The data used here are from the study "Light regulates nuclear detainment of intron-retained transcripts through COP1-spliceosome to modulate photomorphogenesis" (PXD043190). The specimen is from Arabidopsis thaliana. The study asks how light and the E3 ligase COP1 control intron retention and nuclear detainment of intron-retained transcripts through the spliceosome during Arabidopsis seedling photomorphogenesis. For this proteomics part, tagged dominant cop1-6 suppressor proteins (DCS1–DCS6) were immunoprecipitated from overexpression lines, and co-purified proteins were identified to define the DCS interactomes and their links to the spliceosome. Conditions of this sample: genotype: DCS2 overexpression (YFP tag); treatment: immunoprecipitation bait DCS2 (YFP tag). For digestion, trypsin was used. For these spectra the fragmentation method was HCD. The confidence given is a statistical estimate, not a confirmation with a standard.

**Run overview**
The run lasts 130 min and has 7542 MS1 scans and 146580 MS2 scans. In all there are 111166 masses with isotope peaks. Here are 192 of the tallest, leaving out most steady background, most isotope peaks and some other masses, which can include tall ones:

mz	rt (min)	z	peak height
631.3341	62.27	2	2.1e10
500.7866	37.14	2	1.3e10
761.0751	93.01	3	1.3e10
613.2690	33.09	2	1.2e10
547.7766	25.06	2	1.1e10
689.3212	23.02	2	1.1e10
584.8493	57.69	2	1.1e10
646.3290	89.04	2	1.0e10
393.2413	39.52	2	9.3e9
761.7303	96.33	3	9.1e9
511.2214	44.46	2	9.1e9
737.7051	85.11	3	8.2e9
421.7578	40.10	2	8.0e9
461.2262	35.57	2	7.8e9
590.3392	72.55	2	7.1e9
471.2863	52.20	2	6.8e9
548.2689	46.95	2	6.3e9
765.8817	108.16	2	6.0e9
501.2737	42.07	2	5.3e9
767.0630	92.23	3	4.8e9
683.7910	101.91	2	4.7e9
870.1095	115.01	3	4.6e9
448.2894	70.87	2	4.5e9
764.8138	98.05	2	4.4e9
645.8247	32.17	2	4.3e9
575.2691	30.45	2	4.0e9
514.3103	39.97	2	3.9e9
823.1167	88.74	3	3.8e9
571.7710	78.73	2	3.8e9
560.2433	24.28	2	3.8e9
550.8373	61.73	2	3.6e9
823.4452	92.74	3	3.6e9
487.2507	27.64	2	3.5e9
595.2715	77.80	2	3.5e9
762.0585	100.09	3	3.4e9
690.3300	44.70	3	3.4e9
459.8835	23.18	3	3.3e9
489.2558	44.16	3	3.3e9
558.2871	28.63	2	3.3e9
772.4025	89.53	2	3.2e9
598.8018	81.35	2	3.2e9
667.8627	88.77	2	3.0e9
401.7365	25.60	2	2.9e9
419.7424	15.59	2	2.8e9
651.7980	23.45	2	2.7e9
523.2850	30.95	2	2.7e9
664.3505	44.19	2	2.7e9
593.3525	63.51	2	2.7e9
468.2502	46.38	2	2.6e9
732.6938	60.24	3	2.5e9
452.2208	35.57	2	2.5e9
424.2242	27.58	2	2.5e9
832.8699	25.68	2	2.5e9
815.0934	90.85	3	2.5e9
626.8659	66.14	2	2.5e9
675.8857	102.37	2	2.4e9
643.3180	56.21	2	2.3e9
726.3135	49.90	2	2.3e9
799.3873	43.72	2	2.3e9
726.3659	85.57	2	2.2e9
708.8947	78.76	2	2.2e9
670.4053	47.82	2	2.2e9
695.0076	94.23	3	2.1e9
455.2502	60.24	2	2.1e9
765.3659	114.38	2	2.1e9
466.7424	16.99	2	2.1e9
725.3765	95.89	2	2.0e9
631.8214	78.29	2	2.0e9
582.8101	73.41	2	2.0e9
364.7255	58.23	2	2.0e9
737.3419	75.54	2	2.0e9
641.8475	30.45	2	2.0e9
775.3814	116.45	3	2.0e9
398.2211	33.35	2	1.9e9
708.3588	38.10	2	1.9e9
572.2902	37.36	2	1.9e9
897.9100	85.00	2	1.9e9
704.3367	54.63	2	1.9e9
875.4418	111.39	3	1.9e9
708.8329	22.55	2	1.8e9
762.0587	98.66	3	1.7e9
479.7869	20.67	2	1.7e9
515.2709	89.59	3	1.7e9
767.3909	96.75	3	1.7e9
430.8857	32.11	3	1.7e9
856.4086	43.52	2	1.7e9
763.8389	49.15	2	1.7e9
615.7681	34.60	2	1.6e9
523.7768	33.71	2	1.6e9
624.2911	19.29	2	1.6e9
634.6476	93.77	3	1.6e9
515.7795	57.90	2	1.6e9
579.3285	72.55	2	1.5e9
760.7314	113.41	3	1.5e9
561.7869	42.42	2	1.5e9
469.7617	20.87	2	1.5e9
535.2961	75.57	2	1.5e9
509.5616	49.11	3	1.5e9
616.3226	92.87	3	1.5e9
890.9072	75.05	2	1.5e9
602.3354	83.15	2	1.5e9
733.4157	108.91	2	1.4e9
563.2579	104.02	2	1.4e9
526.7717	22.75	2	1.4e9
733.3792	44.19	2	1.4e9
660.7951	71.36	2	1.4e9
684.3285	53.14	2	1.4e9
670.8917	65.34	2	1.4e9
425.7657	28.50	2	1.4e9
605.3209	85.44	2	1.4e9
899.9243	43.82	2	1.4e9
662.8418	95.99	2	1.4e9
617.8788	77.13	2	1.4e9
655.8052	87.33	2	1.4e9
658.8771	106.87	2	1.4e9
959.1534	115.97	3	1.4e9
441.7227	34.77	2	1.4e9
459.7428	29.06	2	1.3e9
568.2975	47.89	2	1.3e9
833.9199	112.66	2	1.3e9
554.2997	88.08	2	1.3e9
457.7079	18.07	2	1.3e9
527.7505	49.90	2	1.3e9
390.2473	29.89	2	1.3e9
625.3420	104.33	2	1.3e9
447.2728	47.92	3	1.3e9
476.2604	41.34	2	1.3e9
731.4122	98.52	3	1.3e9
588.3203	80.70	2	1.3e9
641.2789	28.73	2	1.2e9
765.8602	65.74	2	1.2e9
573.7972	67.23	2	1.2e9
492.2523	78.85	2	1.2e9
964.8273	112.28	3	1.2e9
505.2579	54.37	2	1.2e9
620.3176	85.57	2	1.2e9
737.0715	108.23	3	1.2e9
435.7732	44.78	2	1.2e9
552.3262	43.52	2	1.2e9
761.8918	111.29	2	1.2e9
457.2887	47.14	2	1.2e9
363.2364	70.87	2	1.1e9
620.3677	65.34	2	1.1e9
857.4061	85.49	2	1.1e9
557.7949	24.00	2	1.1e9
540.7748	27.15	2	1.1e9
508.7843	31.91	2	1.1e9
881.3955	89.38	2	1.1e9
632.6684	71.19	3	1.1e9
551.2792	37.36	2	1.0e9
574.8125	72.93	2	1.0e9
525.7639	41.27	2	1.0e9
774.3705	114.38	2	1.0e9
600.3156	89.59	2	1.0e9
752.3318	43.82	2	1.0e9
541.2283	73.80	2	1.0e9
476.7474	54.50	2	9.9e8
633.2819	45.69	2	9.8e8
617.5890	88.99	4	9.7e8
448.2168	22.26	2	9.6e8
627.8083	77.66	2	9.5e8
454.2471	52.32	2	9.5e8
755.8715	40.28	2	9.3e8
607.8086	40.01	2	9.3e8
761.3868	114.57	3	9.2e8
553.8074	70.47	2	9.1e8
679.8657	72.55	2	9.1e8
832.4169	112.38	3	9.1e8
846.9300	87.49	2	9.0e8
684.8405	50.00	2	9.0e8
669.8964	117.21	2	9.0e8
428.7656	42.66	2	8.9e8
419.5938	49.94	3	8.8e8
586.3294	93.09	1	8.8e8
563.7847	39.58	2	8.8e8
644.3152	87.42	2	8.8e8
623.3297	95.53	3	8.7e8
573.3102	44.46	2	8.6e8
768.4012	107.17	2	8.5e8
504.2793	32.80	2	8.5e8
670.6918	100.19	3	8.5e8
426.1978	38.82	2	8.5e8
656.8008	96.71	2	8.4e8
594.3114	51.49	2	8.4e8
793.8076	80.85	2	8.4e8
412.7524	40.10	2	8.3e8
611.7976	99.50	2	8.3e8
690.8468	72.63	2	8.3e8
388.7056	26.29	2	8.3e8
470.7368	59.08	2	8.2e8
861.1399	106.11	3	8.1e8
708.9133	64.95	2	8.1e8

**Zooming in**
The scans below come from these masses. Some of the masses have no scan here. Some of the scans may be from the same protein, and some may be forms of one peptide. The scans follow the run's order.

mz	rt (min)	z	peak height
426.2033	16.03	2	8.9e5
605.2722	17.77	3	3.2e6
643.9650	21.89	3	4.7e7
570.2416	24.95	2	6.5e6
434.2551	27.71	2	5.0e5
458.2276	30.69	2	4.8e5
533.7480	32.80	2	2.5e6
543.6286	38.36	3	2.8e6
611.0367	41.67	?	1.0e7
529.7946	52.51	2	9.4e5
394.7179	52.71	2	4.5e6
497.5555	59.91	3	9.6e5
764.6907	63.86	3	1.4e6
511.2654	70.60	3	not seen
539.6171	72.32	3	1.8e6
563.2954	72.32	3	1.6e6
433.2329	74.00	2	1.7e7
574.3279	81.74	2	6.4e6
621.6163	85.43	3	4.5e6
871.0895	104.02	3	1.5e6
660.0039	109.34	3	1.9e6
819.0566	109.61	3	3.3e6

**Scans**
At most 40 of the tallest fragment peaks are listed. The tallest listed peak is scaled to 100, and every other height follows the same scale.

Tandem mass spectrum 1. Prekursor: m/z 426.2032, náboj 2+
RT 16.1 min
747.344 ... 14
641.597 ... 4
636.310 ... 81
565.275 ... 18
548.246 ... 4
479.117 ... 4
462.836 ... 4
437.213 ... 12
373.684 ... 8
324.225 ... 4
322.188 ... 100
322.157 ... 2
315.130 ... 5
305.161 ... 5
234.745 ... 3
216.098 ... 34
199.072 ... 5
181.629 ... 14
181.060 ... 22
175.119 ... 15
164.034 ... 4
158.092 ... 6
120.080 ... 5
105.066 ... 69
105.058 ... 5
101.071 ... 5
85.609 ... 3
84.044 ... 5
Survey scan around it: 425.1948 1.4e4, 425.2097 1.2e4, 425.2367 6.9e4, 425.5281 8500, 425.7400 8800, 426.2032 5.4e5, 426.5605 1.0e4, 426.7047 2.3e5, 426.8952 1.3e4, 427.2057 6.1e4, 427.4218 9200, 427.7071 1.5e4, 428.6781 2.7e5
Interpreted peaks: y1 = 175.12, y2 = 322.19, y3 = 437.21, y4 = 565.28, y5 = 636.31, b2 = 216.10, y1-NH3 = 158.09, y2-NH3 = 305.16, y4-NH3 = 548.25, y6-NH3 = 747.34, y6-H2O++ = 373.68, b2-NH3 = 199.07, int. AQD = 315.13, Q-NH3 immonium = 84.04, Q immonium = 101.07, F immonium = 120.08
Hits:
- SQAQDFR, almost certain
From: Vesicle-associated membrane protein 722 (VAMP722, P47192) (or a close relative)

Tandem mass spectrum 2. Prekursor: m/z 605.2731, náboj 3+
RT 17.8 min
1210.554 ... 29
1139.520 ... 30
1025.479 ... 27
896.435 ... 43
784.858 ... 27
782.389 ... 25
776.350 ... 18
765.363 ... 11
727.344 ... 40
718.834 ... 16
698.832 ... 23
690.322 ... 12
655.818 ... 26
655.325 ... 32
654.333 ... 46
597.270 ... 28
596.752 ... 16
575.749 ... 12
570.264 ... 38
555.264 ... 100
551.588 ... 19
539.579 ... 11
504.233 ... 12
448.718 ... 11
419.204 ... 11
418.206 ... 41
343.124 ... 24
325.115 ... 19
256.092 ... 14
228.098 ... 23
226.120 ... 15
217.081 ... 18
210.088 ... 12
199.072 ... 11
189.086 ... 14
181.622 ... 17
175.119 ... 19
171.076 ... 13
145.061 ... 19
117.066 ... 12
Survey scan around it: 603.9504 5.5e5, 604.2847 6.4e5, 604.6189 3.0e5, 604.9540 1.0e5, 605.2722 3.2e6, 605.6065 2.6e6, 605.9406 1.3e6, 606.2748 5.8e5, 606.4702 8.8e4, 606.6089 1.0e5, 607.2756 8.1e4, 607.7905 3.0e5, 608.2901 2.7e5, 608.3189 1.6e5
Interpreted peaks: y1 = 175.12, y3 = 418.21, y4 = 555.26, y5 = 654.33, y6 = 782.39, y7 = 896.44, y7++ = 448.72, y8 = 1025.48, y9 = 1139.52, y9++ = 570.26, y10 = 1210.55, y11++ = 655.33, y12++ = 698.83, y13++ = 727.34, y14++ = 784.86, b2 = 145.06, y6-NH3 = 765.36, y8-H2O++ = 504.23, y10-NH3++ = 597.27, y12-NH3++ = 690.32, y13-NH3++ = 718.83, y14-NH3++ = 776.35, b3-H2O = 228.10, b4-H2O = 343.12, a2 = 117.07, int. ST-H2O = 171.08, int. ST = 189.09, int. TD-H2O = 199.07, int. TD = 217.08
Hits:
- GSTDGSVANENQVHNER, almost certain
From: RNA helicase (AXX17_At4g38160, A0A178US90)

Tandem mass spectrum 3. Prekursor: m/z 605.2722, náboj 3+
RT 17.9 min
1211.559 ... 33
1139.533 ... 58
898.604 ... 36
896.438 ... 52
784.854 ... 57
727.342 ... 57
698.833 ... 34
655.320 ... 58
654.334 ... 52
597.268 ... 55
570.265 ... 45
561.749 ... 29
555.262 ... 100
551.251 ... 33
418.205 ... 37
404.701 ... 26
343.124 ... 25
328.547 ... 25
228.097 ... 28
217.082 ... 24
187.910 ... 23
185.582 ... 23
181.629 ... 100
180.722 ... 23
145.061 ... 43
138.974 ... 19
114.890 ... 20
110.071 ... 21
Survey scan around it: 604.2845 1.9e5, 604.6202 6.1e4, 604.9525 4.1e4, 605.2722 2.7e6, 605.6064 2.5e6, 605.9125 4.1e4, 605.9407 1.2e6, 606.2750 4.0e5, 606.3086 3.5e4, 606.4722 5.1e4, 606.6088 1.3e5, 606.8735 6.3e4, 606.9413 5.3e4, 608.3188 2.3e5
The same precursor as scan 2 and at about the same time. Shared peaks include scan 2's y5, y7, y9, y9++, y11++, y12++, y13++ and y14++.
Interpreted peaks: y3 = 418.21, y4 = 555.26, y5 = 654.33, y7 = 896.44, y9 = 1139.53, y9++ = 570.27, y11++ = 655.32, y12++ = 698.83, y13++ = 727.34, y14++ = 784.85, b2 = 145.06, y9-NH3++ = 561.75, y10-NH3++ = 597.27, b3-H2O = 228.10, b4-H2O = 343.12, int. TD = 217.08, H immonium = 110.07
Hits:
- GSTDGSVANENQVHNER, almost certain
From: RNA helicase (AXX17_At4g38160, A0A178US90)

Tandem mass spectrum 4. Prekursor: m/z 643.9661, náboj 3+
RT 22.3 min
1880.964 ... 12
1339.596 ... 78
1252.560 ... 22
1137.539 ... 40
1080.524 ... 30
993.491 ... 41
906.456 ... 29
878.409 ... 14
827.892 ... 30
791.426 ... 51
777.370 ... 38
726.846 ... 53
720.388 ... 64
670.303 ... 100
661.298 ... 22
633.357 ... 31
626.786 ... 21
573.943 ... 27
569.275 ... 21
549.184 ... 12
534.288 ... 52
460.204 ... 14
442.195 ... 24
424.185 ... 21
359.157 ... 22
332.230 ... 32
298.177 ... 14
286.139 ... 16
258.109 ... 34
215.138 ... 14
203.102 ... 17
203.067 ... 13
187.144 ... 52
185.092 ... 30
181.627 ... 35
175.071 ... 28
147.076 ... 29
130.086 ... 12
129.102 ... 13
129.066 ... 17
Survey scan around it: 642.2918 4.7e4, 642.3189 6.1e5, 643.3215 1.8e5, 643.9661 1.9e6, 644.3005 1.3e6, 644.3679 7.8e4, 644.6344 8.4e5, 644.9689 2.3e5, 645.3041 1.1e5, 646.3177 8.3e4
Interpreted peaks: y3 = 332.23, y5 = 534.29, y6 = 633.36, y7 = 720.39, y8 = 791.43, y9 = 906.46, y10 = 993.49, y11 = 1080.52, y12 = 1137.54, y12++ = 569.28, y13 = 1252.56, y13++ = 626.79, y14 = 1339.60, y14++ = 670.30, y15++ = 726.85, y16++ = 777.37, y17++ = 827.89, y18++ = 878.41, b2 = 175.07, y1-H2O = 129.10, y1-NH3 = 130.09, y14-H2O++ = 661.30, b3-H2O = 258.11, b4-H2O = 359.16, b5-H2O = 460.20, a2 = 147.08, int. TT-H2O = 185.09, int. TI-CO = 187.14, int. SD = 203.07, int. TT = 203.10, int. TI = 215.14
Hits:
- SSTTTISDGSSDASVSDGKK, almost certain
From: tRNA (guanine(37)-N1)-methyltransferase (AT9943_LOCUS13765, A0A7G2ERT9)

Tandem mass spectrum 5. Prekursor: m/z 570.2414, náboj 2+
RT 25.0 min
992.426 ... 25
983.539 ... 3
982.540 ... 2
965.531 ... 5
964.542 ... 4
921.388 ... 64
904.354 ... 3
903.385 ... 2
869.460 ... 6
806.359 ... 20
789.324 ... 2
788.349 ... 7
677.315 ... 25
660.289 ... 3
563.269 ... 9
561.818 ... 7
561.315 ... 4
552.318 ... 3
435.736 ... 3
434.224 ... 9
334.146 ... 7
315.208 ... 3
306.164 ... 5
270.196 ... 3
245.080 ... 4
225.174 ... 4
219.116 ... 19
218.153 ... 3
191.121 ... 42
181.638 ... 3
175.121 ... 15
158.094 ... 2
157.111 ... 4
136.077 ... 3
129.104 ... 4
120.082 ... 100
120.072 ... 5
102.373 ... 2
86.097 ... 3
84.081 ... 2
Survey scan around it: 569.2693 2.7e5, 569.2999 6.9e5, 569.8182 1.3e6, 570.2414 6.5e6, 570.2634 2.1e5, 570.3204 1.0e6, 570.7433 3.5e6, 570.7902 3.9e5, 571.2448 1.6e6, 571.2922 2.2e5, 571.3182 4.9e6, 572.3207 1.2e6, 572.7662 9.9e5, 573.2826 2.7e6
Interpreted peaks: y1 = 175.12, y2 = 306.16, y3 = 434.22, y4 = 563.27, y5 = 677.32, y6 = 806.36, y7 = 921.39, y8 = 992.43, b2 = 219.12, b3 = 334.15, y1-H2O = 157.11, y1-NH3 = 158.09, y5-NH3 = 660.29, y6-H2O = 788.35, y7-H2O = 903.39, y7-NH3 = 904.35, a2 = 191.12, int. DE = 245.08, F immonium = 120.08
Hits:
- FADENEQMR, almost certain
From: Polyadenylate-binding protein RBP45A (RBP45A, Q9FPJ8)

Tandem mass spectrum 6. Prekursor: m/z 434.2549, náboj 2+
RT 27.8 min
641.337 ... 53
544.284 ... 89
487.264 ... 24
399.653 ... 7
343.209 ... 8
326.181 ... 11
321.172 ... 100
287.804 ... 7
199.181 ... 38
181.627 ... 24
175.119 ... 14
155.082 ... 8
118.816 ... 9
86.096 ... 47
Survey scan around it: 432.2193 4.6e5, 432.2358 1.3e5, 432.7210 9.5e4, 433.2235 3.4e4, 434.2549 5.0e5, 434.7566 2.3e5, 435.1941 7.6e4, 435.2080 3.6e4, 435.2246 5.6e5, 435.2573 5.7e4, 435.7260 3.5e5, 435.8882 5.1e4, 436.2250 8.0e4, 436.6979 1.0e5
Interpreted peaks: y1 = 175.12, y3 = 343.21, y5 = 487.26, y6 = 544.28, y7 = 641.34, y7++ = 321.17, y3-NH3 = 326.18, a2 = 199.18, int. PG = 155.08, L/I immonium = 86.10
Hits:
- LLPGGSPAR, almost certain
From: AAA+ ATPase domain-containing protein (At4g02480, A0A178UYB6)

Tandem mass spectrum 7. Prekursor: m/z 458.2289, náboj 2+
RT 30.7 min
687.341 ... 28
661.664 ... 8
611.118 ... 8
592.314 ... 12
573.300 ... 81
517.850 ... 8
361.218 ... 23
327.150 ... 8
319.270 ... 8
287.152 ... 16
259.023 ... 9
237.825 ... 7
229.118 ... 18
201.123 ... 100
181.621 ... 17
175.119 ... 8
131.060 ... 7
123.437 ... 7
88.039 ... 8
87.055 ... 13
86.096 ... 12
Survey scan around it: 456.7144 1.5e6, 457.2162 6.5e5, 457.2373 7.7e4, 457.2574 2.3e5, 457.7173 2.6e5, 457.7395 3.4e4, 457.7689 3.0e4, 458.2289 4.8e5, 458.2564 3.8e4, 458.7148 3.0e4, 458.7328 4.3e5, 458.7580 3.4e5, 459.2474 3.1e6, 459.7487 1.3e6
Interpreted peaks: y1 = 175.12, y3 = 361.22, y5 = 573.30, y5++ = 287.15, y6 = 687.34, b2 = 229.12, a1 = 88.04, a2 = 201.12, L/I immonium = 86.10, N immonium = 87.06
Hits:
- DLNPDSVR, almost certain
From: tRNA (guanine(37)-N1)-methyltransferase (AT9943_LOCUS13765, A0A7G2ERT9)

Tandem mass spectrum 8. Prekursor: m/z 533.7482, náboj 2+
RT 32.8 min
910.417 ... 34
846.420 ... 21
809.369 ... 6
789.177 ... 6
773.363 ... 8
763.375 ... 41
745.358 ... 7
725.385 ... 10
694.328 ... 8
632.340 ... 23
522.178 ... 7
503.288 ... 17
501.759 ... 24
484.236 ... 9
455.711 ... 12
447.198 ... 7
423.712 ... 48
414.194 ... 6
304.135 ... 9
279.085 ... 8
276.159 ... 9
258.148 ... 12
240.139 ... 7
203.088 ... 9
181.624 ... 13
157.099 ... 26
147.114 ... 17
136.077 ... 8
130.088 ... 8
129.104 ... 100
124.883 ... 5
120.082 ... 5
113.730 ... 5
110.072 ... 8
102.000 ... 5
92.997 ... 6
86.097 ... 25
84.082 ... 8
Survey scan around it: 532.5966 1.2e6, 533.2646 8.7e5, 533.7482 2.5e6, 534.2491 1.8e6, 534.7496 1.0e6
Interpreted peaks: y1 = 147.11, y2 = 276.16, y4 = 503.29, y6 = 763.38, y7 = 910.42, y7++ = 455.71, b2 = 157.10, b3 = 304.14, y1-NH3 = 130.09, y2-H2O = 258.15, y6-H2O = 745.36, y7-CH4SO++ = 423.71, y7-NH3++ = 447.20, b3-CH4SO = 240.14, a2 = 129.10, parent-CH4SO++ = 501.76, int. M[+15.9949]M = 279.09, int. M[+15.9949]MEN = 522.18, K-NH3 immonium = 84.08, L/I immonium = 86.10
Hits:
- GVM[+15.9949]MENIEK, almost certain
From: Vesicle-associated membrane protein 722 (VAMP722, P47192) (or a close relative)

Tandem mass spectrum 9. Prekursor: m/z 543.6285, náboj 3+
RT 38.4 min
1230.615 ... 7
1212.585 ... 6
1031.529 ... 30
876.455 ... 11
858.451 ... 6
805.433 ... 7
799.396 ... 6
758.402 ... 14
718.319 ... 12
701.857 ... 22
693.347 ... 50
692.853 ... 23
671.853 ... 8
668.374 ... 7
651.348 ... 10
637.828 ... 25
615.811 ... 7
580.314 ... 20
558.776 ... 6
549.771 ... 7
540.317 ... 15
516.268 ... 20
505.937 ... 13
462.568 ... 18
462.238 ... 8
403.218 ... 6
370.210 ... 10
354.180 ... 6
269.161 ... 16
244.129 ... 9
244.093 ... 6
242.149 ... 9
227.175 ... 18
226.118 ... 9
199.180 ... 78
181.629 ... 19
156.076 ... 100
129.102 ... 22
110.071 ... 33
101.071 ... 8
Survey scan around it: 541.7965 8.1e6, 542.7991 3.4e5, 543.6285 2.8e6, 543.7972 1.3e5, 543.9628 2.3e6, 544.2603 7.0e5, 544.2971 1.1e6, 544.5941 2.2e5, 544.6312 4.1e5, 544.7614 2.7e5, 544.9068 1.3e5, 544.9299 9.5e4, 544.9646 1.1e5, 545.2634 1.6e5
Interpreted peaks: y1 = 156.08, y2 = 269.16, y3 = 370.21, y4++ = 242.15, y5 = 540.32, y6 = 668.37, y7 = 805.43, y7++ = 403.22, y9 = 1031.53, y9++ = 516.27, y10++ = 580.31, y11++ = 637.83, y12++ = 701.86, y13++ = 758.40, y13+++ = 505.94, b2 = 227.18, y6-NH3 = 651.35, y12-H2O++ = 692.85, y12-NH3++ = 693.35, b12-H2O++ = 671.85, a2 = 199.18, int. QD = 244.09, int. DK = 244.13, Q immonium = 101.07, H immonium = 110.07
Hits:
- LLQDKPEHQGLTLH, almost certain
From: Ribosomal RNA small subunit methyltransferase G (At2g45990, A0A178W200)

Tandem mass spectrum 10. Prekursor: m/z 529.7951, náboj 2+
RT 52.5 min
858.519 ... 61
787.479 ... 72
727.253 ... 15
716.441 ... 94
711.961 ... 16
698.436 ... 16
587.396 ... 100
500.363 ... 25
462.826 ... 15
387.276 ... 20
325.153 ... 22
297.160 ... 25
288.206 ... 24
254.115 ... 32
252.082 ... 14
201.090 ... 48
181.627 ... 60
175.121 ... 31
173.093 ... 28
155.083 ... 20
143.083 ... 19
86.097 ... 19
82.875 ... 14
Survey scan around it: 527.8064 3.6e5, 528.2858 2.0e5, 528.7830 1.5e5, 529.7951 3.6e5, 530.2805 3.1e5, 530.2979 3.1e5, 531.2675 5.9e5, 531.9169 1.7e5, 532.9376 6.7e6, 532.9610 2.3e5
Interpreted peaks: y1 = 175.12, y2 = 288.21, y3 = 387.28, y4 = 500.36, y5 = 587.40, y6 = 716.44, y7 = 787.48, y8 = 858.52, b2 = 201.09, y6-H2O = 698.44, b3-H2O = 254.12, b4-H2O = 325.15, a2 = 173.09, int. AA = 143.08, L/I immonium = 86.10
Hits:
- EAAAESLVLR, almost certain
From: DNA polymerase V family (MSJ1.26, Q9FGF4)

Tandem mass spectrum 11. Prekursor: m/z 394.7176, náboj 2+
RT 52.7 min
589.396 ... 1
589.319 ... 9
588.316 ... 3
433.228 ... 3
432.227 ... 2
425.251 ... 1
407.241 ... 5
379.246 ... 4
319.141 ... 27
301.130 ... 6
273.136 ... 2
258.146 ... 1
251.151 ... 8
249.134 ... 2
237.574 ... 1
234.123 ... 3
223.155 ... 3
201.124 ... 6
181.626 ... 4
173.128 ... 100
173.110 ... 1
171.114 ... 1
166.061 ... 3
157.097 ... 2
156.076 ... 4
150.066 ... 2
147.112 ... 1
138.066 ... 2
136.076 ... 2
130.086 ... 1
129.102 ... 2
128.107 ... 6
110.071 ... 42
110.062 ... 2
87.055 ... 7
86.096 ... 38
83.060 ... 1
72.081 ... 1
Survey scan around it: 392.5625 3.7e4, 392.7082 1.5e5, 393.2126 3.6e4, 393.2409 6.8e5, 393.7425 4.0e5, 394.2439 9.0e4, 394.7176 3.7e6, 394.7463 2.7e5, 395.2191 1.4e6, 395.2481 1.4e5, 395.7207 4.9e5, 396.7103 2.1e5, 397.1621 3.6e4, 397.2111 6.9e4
Interpreted peaks: y2 = 319.14, y3 = 432.23, y5 = 588.32, b2 = 201.12, b3 = 258.15, y2-H2O = 301.13, a2 = 173.13, int. GV-CO = 129.10, int. GV = 157.10, int. LG = 171.11, int. IH-CO = 223.16, int. IH = 251.15, int. GVIH = 407.24, V immonium = 72.08, L/I immonium = 86.10, H immonium = 110.07, Y immonium = 136.08
Hits:
- SLGVIHY, more likely than not
From: RNA helicase (AXX17_At4g38160, A0A178US90), if the peptide is right

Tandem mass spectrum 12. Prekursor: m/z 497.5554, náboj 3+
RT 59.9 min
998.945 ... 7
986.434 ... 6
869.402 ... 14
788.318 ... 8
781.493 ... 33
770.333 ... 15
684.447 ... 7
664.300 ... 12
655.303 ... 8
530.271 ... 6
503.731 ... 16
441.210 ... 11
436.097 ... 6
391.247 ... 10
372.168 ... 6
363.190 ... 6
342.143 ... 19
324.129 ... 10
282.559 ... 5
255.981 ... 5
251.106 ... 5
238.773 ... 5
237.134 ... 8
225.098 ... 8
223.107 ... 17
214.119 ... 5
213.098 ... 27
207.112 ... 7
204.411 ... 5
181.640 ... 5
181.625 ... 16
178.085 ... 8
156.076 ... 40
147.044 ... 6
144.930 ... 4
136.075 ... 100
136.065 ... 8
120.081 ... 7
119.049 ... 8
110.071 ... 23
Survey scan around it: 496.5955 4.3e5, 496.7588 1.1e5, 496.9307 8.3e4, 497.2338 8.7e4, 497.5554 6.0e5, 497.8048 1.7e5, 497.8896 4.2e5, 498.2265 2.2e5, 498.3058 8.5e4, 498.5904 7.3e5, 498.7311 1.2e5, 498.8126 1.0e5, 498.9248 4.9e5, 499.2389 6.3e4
Interpreted peaks: y1 = 156.08, y2 = 213.10, y3 = 342.14, y4 = 441.21, y6 = 655.30, y7 = 770.33, y8 = 869.40, y9++ = 503.73, y12++ = 664.30, b2 = 251.11, y3-H2O = 324.13, a2 = 223.11, int. SH = 225.10, int. HV = 237.13, int. FSH = 372.17, H immonium = 110.07, F immonium = 120.08, Y immonium = 136.08
Hits:
- YSFSHVDDVVEGH, almost certain
From: RNA helicase (AXX17_At4g38160, A0A178US90)

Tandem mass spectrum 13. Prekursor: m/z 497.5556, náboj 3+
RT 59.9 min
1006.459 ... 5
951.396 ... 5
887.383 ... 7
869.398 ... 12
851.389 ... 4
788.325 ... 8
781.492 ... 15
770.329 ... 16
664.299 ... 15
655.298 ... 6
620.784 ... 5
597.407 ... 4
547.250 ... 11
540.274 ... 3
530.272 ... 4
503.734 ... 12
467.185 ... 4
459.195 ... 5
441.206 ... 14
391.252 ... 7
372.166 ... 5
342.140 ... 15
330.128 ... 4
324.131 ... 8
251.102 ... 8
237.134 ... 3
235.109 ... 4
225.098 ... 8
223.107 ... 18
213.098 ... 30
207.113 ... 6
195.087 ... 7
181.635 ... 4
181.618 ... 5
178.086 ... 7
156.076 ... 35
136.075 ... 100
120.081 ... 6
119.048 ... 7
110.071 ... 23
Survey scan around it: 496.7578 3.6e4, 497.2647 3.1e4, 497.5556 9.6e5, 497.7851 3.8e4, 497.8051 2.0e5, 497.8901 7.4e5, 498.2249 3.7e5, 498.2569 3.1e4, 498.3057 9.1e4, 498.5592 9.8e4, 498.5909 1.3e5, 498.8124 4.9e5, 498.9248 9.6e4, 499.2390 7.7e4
The same precursor as scan 12 and at about the same time. Shared peaks include that scan's y2, y3, y4, y6, y7, y8, y9++ and y12++.
Interpreted peaks: y1 = 156.08, y2 = 213.10, y3 = 342.14, y4 = 441.21, y5 = 540.27, y6 = 655.30, y7 = 770.33, y8 = 869.40, y9 = 1006.46, y9++ = 503.73, y10++ = 547.25, y11++ = 620.78, y12++ = 664.30, b2 = 251.10, y2-H2O = 195.09, y3-H2O = 324.13, y8-H2O = 851.39, a2 = 223.11, int. SF-CO = 207.11, int. SH = 225.10, int. SF = 235.11, int. HV = 237.13, int. VDD = 330.13, int. FSH = 372.17, int. SFSH = 459.20, int. HVDD = 467.19, H immonium = 110.07, F immonium = 120.08, Y immonium = 136.08
Hits:
- YSFSHVDDVVEGH, almost certain
From: RNA helicase (AXX17_At4g38160, A0A178US90)

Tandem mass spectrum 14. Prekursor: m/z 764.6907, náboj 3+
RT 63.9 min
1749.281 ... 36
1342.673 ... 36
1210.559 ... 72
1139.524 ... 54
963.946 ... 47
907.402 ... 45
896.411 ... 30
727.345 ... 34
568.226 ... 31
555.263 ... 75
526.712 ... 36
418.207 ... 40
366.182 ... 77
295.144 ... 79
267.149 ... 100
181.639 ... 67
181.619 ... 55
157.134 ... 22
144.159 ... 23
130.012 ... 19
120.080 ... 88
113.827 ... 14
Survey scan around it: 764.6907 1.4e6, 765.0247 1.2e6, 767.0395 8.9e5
Compared with scan 2, the neutral mass is about 478.25 Da heavier. Recurring here: scan 2's y3, y4, y9, y10 and y13++.
Interpreted peaks: y3 = 418.21, y4 = 555.26, y9 = 1139.52, y10 = 1210.56, y13++ = 727.35, y17++ = 907.40, y18++ = 963.95, b2 = 295.14, b3 = 366.18, b9 = 896.41, a2 = 267.15, F immonium = 120.08
Hits:
- FFALGSTDGSVANENQVHNER, highly likely
From: RNA helicase (AXX17_At4g38160, A0A178US90)

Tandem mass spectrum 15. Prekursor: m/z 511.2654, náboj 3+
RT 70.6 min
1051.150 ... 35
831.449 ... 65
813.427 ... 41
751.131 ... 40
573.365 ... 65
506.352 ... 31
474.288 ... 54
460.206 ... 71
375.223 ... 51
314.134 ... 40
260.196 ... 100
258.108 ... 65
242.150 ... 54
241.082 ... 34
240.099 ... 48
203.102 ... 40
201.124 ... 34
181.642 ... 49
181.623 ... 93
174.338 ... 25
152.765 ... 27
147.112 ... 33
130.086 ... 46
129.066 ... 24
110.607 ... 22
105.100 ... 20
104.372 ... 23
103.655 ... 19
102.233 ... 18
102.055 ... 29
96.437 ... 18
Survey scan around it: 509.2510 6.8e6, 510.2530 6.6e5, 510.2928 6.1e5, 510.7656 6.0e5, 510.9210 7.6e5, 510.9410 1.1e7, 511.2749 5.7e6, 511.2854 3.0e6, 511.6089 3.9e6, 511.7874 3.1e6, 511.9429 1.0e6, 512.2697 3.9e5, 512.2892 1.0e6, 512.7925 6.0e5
Interpreted peaks: y1 = 147.11, y2 = 260.20, y3 = 375.22, y4 = 474.29, y5 = 573.37, y7 = 831.45, b2 = 203.10, b4 = 460.21, y1-NH3 = 130.09, y7-H2O = 813.43, b3-H2O = 314.13, int. EQ-H2O = 240.10, int. QL = 242.15, int. EQ = 258.11, E immonium = 102.06
Hits:
- TTEQLQEEVVDLK, almost certain
From: Large ribosomal subunit protein uL29c (RPL29, Q9FJP3)

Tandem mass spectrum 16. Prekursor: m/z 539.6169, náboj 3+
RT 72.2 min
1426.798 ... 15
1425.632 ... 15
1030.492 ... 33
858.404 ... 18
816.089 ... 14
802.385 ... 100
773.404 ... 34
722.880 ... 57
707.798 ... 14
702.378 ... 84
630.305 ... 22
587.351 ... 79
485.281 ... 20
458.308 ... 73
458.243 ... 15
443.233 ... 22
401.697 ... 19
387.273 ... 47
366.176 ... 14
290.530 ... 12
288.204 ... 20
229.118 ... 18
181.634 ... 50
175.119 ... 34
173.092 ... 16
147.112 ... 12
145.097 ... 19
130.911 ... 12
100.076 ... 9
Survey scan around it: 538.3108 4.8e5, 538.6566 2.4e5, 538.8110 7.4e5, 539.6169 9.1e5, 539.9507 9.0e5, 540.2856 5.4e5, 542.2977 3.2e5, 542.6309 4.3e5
Interpreted peaks: y1 = 175.12, y2 = 288.20, y3 = 387.27, y4 = 458.31, y5 = 587.35, y6 = 702.38, y12++ = 722.88, y13++ = 773.40, b2 = 173.09, b4 = 443.23, b7 = 802.39, b7++ = 401.70, b9 = 1030.49, a2 = 145.10, int. DL = 229.12
Hits:
- ATNRPFDLDEAVIR, almost certain
From: AAA+ ATPase domain-containing protein (At4g02480, A0A178UYB6)

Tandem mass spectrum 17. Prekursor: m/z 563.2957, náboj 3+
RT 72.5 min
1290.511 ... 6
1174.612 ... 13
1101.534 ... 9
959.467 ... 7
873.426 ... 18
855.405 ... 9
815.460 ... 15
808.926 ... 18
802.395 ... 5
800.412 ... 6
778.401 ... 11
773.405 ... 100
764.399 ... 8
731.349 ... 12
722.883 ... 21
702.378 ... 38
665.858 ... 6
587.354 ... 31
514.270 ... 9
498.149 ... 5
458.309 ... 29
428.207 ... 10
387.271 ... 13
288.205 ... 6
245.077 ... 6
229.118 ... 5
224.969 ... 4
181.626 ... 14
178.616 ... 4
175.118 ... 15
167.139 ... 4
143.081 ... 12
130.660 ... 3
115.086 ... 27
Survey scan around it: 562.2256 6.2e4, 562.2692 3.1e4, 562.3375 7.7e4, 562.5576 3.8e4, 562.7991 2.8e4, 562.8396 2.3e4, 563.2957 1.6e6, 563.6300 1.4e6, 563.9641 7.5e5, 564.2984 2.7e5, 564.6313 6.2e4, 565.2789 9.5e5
Against scan 16, the neutral mass is about 71.04 Da heavier. Shared peaks include that scan's y1, y2, y3, y4, y5, y6, y12++ and y13++. Shifted by that mass: scan 16's b4 to 514.27 (b5 here), b7 to 873.43 (b8 here), b9 to 1101.53 (b10 here).
Interpreted peaks: y1 = 175.12, y2 = 288.21, y3 = 387.27, y4 = 458.31, y5 = 587.35, y6 = 702.38, y7 = 815.46, y10 = 1174.61, y11++ = 665.86, y12++ = 722.88, y13++ = 773.41, y14++ = 808.93, b2 = 143.08, b5 = 514.27, b8 = 873.43, b10 = 1101.53, y13-H2O++ = 764.40, y14-NH3++ = 800.41, b8-H2O = 855.41, b8-H2O++ = 428.21, a2 = 115.09, int. DL = 229.12, int. DE = 245.08
Hits:
- AATNRPFDLDEAVIR, almost certain
From: AAA+ ATPase domain-containing protein (At4g02480, A0A178UYB6)

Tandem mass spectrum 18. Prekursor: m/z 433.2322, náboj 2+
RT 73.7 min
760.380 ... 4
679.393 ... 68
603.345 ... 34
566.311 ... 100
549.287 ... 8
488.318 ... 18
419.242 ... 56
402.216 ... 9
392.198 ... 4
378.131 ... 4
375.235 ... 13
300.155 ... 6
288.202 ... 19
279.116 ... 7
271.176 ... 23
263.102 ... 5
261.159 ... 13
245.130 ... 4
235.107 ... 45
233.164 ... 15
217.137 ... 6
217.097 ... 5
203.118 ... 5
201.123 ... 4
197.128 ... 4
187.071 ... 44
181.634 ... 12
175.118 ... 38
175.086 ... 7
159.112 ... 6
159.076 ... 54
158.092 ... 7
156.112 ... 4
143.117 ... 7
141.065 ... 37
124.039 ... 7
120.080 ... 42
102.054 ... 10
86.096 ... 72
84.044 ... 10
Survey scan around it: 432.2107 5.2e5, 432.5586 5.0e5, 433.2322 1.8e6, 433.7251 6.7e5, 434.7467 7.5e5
Interpreted peaks: y1 = 175.12, y2 = 288.20, y3 = 419.24, y4 = 566.31, y5 = 679.39, b2 = 187.07, b3 = 300.16, y1-NH3 = 158.09, y2-NH3 = 271.18, y3-NH3 = 402.22, y4-NH3 = 549.29, a2 = 159.08, int. ML-CO = 217.14, int. LF-CO = 233.16, int. ML = 245.13, int. LF = 261.16, int. FM = 279.12, int. LFM = 392.20, E-H2O immonium = 84.04, L/I immonium = 86.10, E immonium = 102.05, F immonium = 120.08
Hits:
- GELFMLR, almost certain
From: Large ribosomal subunit protein uL29c (RPL29, Q9FJP3)

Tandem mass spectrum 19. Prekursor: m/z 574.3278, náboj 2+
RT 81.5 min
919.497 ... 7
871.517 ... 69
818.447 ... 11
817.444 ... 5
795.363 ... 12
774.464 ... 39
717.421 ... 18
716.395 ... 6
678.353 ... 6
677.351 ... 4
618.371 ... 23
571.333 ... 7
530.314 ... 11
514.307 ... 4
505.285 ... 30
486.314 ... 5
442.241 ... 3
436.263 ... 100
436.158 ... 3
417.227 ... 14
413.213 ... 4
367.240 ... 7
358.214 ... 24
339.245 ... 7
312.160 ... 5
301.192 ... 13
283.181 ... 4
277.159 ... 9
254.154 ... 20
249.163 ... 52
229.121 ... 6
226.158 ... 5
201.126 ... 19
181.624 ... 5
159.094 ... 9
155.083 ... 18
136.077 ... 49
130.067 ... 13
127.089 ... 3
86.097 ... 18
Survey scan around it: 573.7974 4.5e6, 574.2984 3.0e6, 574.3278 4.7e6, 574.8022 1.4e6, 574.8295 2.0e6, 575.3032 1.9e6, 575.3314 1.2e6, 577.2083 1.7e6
Interpreted peaks: y3 = 301.19, y4 = 358.21, y5 = 505.29, y6 = 618.37, y8 = 774.46, y9 = 871.52, y9++ = 436.26, b2 = 277.16, y3-H2O = 283.18, a2 = 249.16, int. PG-CO = 127.09, int. PG = 155.08, int. PGV = 254.15, int. PGVI = 367.24, int. PGVIF = 514.31, int. PGVIFG = 571.33, L/I immonium = 86.10, Y immonium = 136.08
Hits:
- LYPGVIFGPGK, almost certain
From: RNA helicase (AXX17_At4g38160, A0A178US90)

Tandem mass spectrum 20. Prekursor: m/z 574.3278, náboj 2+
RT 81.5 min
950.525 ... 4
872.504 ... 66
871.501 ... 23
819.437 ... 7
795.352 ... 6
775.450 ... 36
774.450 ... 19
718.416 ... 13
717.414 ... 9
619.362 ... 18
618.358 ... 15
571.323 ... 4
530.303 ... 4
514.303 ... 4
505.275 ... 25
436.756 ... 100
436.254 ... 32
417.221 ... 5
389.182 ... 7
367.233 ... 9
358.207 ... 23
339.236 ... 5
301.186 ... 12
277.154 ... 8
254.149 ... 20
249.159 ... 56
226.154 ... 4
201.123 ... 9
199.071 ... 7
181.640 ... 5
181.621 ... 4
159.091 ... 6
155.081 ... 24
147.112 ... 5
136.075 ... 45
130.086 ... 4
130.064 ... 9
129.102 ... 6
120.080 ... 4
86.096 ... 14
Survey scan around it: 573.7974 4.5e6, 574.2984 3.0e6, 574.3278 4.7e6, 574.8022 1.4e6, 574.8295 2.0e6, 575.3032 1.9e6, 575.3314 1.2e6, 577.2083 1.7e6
Same precursor as scan 19 and at about the same time. Recurring here: scan 19's b2, y3, y4, y5, y6, y8, y9 and y9++.
Interpreted peaks: y1 = 147.11, y3 = 301.19, y4 = 358.21, y5 = 505.28, y6 = 618.36, y8 = 774.45, y9 = 871.50, y9++ = 436.25, b2 = 277.15, y1-H2O = 129.10, y1-NH3 = 130.09, a2 = 249.16, int. PG = 155.08, int. PGV = 254.15, int. PGVI = 367.23, int. PGVIF = 514.30, int. PGVIFG = 571.32, L/I immonium = 86.10, F immonium = 120.08, Y immonium = 136.08
Hits:
- LYPGVIFGPGK, almost certain
From: RNA helicase (AXX17_At4g38160, A0A178US90)

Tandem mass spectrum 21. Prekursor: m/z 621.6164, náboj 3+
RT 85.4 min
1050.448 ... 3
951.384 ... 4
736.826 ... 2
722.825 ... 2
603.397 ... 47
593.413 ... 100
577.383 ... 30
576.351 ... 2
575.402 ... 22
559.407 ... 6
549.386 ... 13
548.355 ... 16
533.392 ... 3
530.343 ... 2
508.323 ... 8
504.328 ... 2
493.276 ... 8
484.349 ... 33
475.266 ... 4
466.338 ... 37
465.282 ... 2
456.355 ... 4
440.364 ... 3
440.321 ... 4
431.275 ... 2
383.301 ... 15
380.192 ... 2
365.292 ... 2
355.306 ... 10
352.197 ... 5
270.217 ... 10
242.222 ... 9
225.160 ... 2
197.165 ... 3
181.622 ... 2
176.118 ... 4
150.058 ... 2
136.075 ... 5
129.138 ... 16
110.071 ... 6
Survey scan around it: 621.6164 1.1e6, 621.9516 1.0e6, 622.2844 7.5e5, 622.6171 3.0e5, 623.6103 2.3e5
Interpreted peaks: y1 = 150.06, b8 = 951.38, b9 = 1050.45, b13++ = 736.83, H immonium = 110.07, Y immonium = 136.08
Hits:
- YSFSHVDDVVEGHVAAM, more likely than not
From: RNA helicase (AXX17_At4g38160, A0A178US90), if the peptide is right

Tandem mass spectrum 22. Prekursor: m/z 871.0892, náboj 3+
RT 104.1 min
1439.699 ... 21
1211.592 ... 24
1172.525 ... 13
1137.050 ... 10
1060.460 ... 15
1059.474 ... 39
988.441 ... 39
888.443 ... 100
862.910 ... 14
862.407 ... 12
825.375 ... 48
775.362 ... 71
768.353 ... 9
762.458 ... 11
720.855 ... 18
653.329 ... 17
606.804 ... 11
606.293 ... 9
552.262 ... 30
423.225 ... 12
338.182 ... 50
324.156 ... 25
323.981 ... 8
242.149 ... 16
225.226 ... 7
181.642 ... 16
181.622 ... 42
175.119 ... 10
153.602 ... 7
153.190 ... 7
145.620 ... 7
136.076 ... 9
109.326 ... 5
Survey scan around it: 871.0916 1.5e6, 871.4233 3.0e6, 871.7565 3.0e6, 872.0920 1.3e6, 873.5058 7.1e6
Interpreted peaks: y1 = 175.12, y2 = 338.18, y5 = 653.33, y6 = 768.35, y7 = 825.38, y8 = 988.44, y9 = 1059.47, y15++ = 862.41, b7 = 775.36, b8 = 888.44, b11 = 1211.59, b11++ = 606.29, b13 = 1439.70, int. PPE = 324.16, int. DLPP = 423.23, Y immonium = 136.08, y15++ iso1 = 862.91
Hits:
- RTSDLSDLPPEVELAYGDVTDYR, almost certain
From: RNA helicase (AXX17_At4g38160, A0A178US90)

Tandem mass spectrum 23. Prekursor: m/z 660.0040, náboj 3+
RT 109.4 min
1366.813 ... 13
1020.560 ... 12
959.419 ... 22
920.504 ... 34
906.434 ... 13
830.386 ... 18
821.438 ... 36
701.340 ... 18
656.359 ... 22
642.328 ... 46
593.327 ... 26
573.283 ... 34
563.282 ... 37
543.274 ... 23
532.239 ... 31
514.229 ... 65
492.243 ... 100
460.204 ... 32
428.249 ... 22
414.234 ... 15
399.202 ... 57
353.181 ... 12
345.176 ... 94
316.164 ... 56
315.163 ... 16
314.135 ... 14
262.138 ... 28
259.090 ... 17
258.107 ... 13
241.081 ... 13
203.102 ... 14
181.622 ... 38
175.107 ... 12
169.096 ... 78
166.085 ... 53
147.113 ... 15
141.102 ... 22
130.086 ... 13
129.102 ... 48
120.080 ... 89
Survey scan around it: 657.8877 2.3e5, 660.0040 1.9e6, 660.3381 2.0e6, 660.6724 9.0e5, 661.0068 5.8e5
Relative to scan 15, the neutral mass is about 446.22 Da heavier. Shared peaks include scan 15's b2 and b4. Shifted by that mass: scan 15's y1 to 593.33 (y5 here), y3 to 821.44 (y7 here), y4 to 920.50 (y8 here).
Interpreted peaks: y1 = 166.09, y5 = 593.33, y7 = 821.44, y8 = 920.50, b2 = 203.10, b4 = 460.20, b5 = 573.28, b6 = 701.34, b7 = 830.39, b8 = 959.42, b3-H2O = 314.14, a2 = 175.11, int. KGE = 315.16, int. DLKG = 414.23, int. LKGE = 428.25, F immonium = 120.08
Hits:
- TTEQLQEEVVDLKGELF, almost certain
From: Large ribosomal subunit protein uL29c (RPL29, Q9FJP3)

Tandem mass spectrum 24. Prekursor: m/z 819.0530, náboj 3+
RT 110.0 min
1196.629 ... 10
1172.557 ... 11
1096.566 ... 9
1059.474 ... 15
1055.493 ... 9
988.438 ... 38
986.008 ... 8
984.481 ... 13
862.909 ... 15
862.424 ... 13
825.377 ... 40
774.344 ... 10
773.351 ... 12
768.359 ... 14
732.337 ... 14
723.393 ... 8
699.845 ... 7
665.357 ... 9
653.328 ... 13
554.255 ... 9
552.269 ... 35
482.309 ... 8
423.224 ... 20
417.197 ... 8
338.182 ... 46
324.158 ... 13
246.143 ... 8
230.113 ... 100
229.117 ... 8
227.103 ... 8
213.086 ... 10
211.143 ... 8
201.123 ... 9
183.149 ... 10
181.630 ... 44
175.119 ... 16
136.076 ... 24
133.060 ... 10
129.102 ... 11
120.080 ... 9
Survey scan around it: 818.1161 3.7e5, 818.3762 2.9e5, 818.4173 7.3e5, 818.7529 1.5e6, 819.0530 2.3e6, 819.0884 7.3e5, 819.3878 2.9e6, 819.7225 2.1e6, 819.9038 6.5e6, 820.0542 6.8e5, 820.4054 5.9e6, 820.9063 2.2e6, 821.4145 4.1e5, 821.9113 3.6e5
Relative to scan 22, the neutral mass is about 156.11 Da lighter. The peaks in common include scan 22's y1, y2, y5, y6, y7, y8, y9 and y15++. Moved by the same mass: scan 22's b8 to 732.34 (b7 here), b11 to 1055.49 (b10 here).
Interpreted peaks: y1 = 175.12, y2 = 338.18, y4 = 554.26, y5 = 653.33, y6 = 768.36, y7 = 825.38, y8 = 988.44, y9 = 1059.47, y10 = 1172.56, y15++ = 862.42, b4 = 417.20, b7 = 732.34, b10 = 1055.49, int. PPE = 324.16, int. DLPP = 423.22, int. PPEVE = 552.27, Y immonium = 136.08
Hits:
- TSDLSDLPPEVELAYGDVTDYR, almost certain
From: RNA helicase (AXX17_At4g38160, A0A178US90)

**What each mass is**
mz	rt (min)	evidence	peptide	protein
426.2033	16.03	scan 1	SQAQDFR	VAMP722 (or a close relative)
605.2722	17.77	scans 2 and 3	GSTDGSVANENQVHNER	RNA helicase (A0A178US90)
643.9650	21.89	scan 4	SSTTTISDGSSDASVSDGKK	tRNA (guanine(37)-N1)-methyltransferase (A0A7G2ERT9)
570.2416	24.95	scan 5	FADENEQMR	RBP45A
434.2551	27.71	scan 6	LLPGGSPAR	AAA+ ATPase domain-containing protein (A0A178UYB6)
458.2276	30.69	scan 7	DLNPDSVR	tRNA (guanine(37)-N1)-methyltransferase (A0A7G2ERT9)
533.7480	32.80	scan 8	GVM[+15.9949]MENIEK	VAMP722 (or a close relative)
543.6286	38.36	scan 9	LLQDKPEHQGLTLH	Ribosomal RNA small subunit methyltransferase G (A0A178W200)
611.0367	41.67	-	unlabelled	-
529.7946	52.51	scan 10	EAAAESLVLR	MSJ1.26
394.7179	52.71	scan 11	SLGVIHY (uncertain)	RNA helicase (A0A178US90), if the peptide is right
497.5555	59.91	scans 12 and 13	YSFSHVDDVVEGH	RNA helicase (A0A178US90)
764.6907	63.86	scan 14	FFALGSTDGSVANENQVHNER	RNA helicase (A0A178US90)
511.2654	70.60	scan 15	TTEQLQEEVVDLK	RPL29
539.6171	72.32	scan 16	ATNRPFDLDEAVIR	AAA+ ATPase domain-containing protein (A0A178UYB6)
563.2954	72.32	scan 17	AATNRPFDLDEAVIR	AAA+ ATPase domain-containing protein (A0A178UYB6)
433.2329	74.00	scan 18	GELFMLR	RPL29
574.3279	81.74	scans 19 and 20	LYPGVIFGPGK	RNA helicase (A0A178US90)
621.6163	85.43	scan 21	YSFSHVDDVVEGHVAAM (uncertain)	RNA helicase (A0A178US90), if the peptide is right
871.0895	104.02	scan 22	RTSDLSDLPPEVELAYGDVTDYR	RNA helicase (A0A178US90)
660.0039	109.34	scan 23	TTEQLQEEVVDLKGELF	RPL29
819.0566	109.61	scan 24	TSDLSDLPPEVELAYGDVTDYR	RNA helicase (A0A178US90)

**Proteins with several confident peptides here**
- Scans 1 and 8: 2 peptides of Vesicle-associated membrane protein 722 (VAMP722, P47192). These scans cover residues 143-151 and 171-177 of its 221 residues. Each could also come from a close relative.
- Scans 2, 3, 12, 13, 14, 19, 20, 22 and 24: 6 peptides of RNA helicase (AXX17_At4g38160, A0A178US90). These scans cover residues 596-618, 677-697, 727-737 and 767-779 of its 895 residues. Scans 11 and 21 may belong here too.
- Scans 4 and 7: 2 peptides of tRNA (guanine(37)-N1)-methyltransferase (AT9943_LOCUS13765, A0A7G2ERT9). These scans cover residues 259-266 and 551-570 of its 770 residues.
- Scans 6, 16 and 17: 3 peptides of AAA+ ATPase domain-containing protein (At4g02480, A0A178UYB6). These scans cover residues 537-545 and 1108-1122 of its 1265 residues.
- Scans 15, 18 and 23: 3 peptides of Large ribosomal subunit protein uL29c (RPL29, Q9FJP3). These scans cover residues 74-93 of its 173 residues.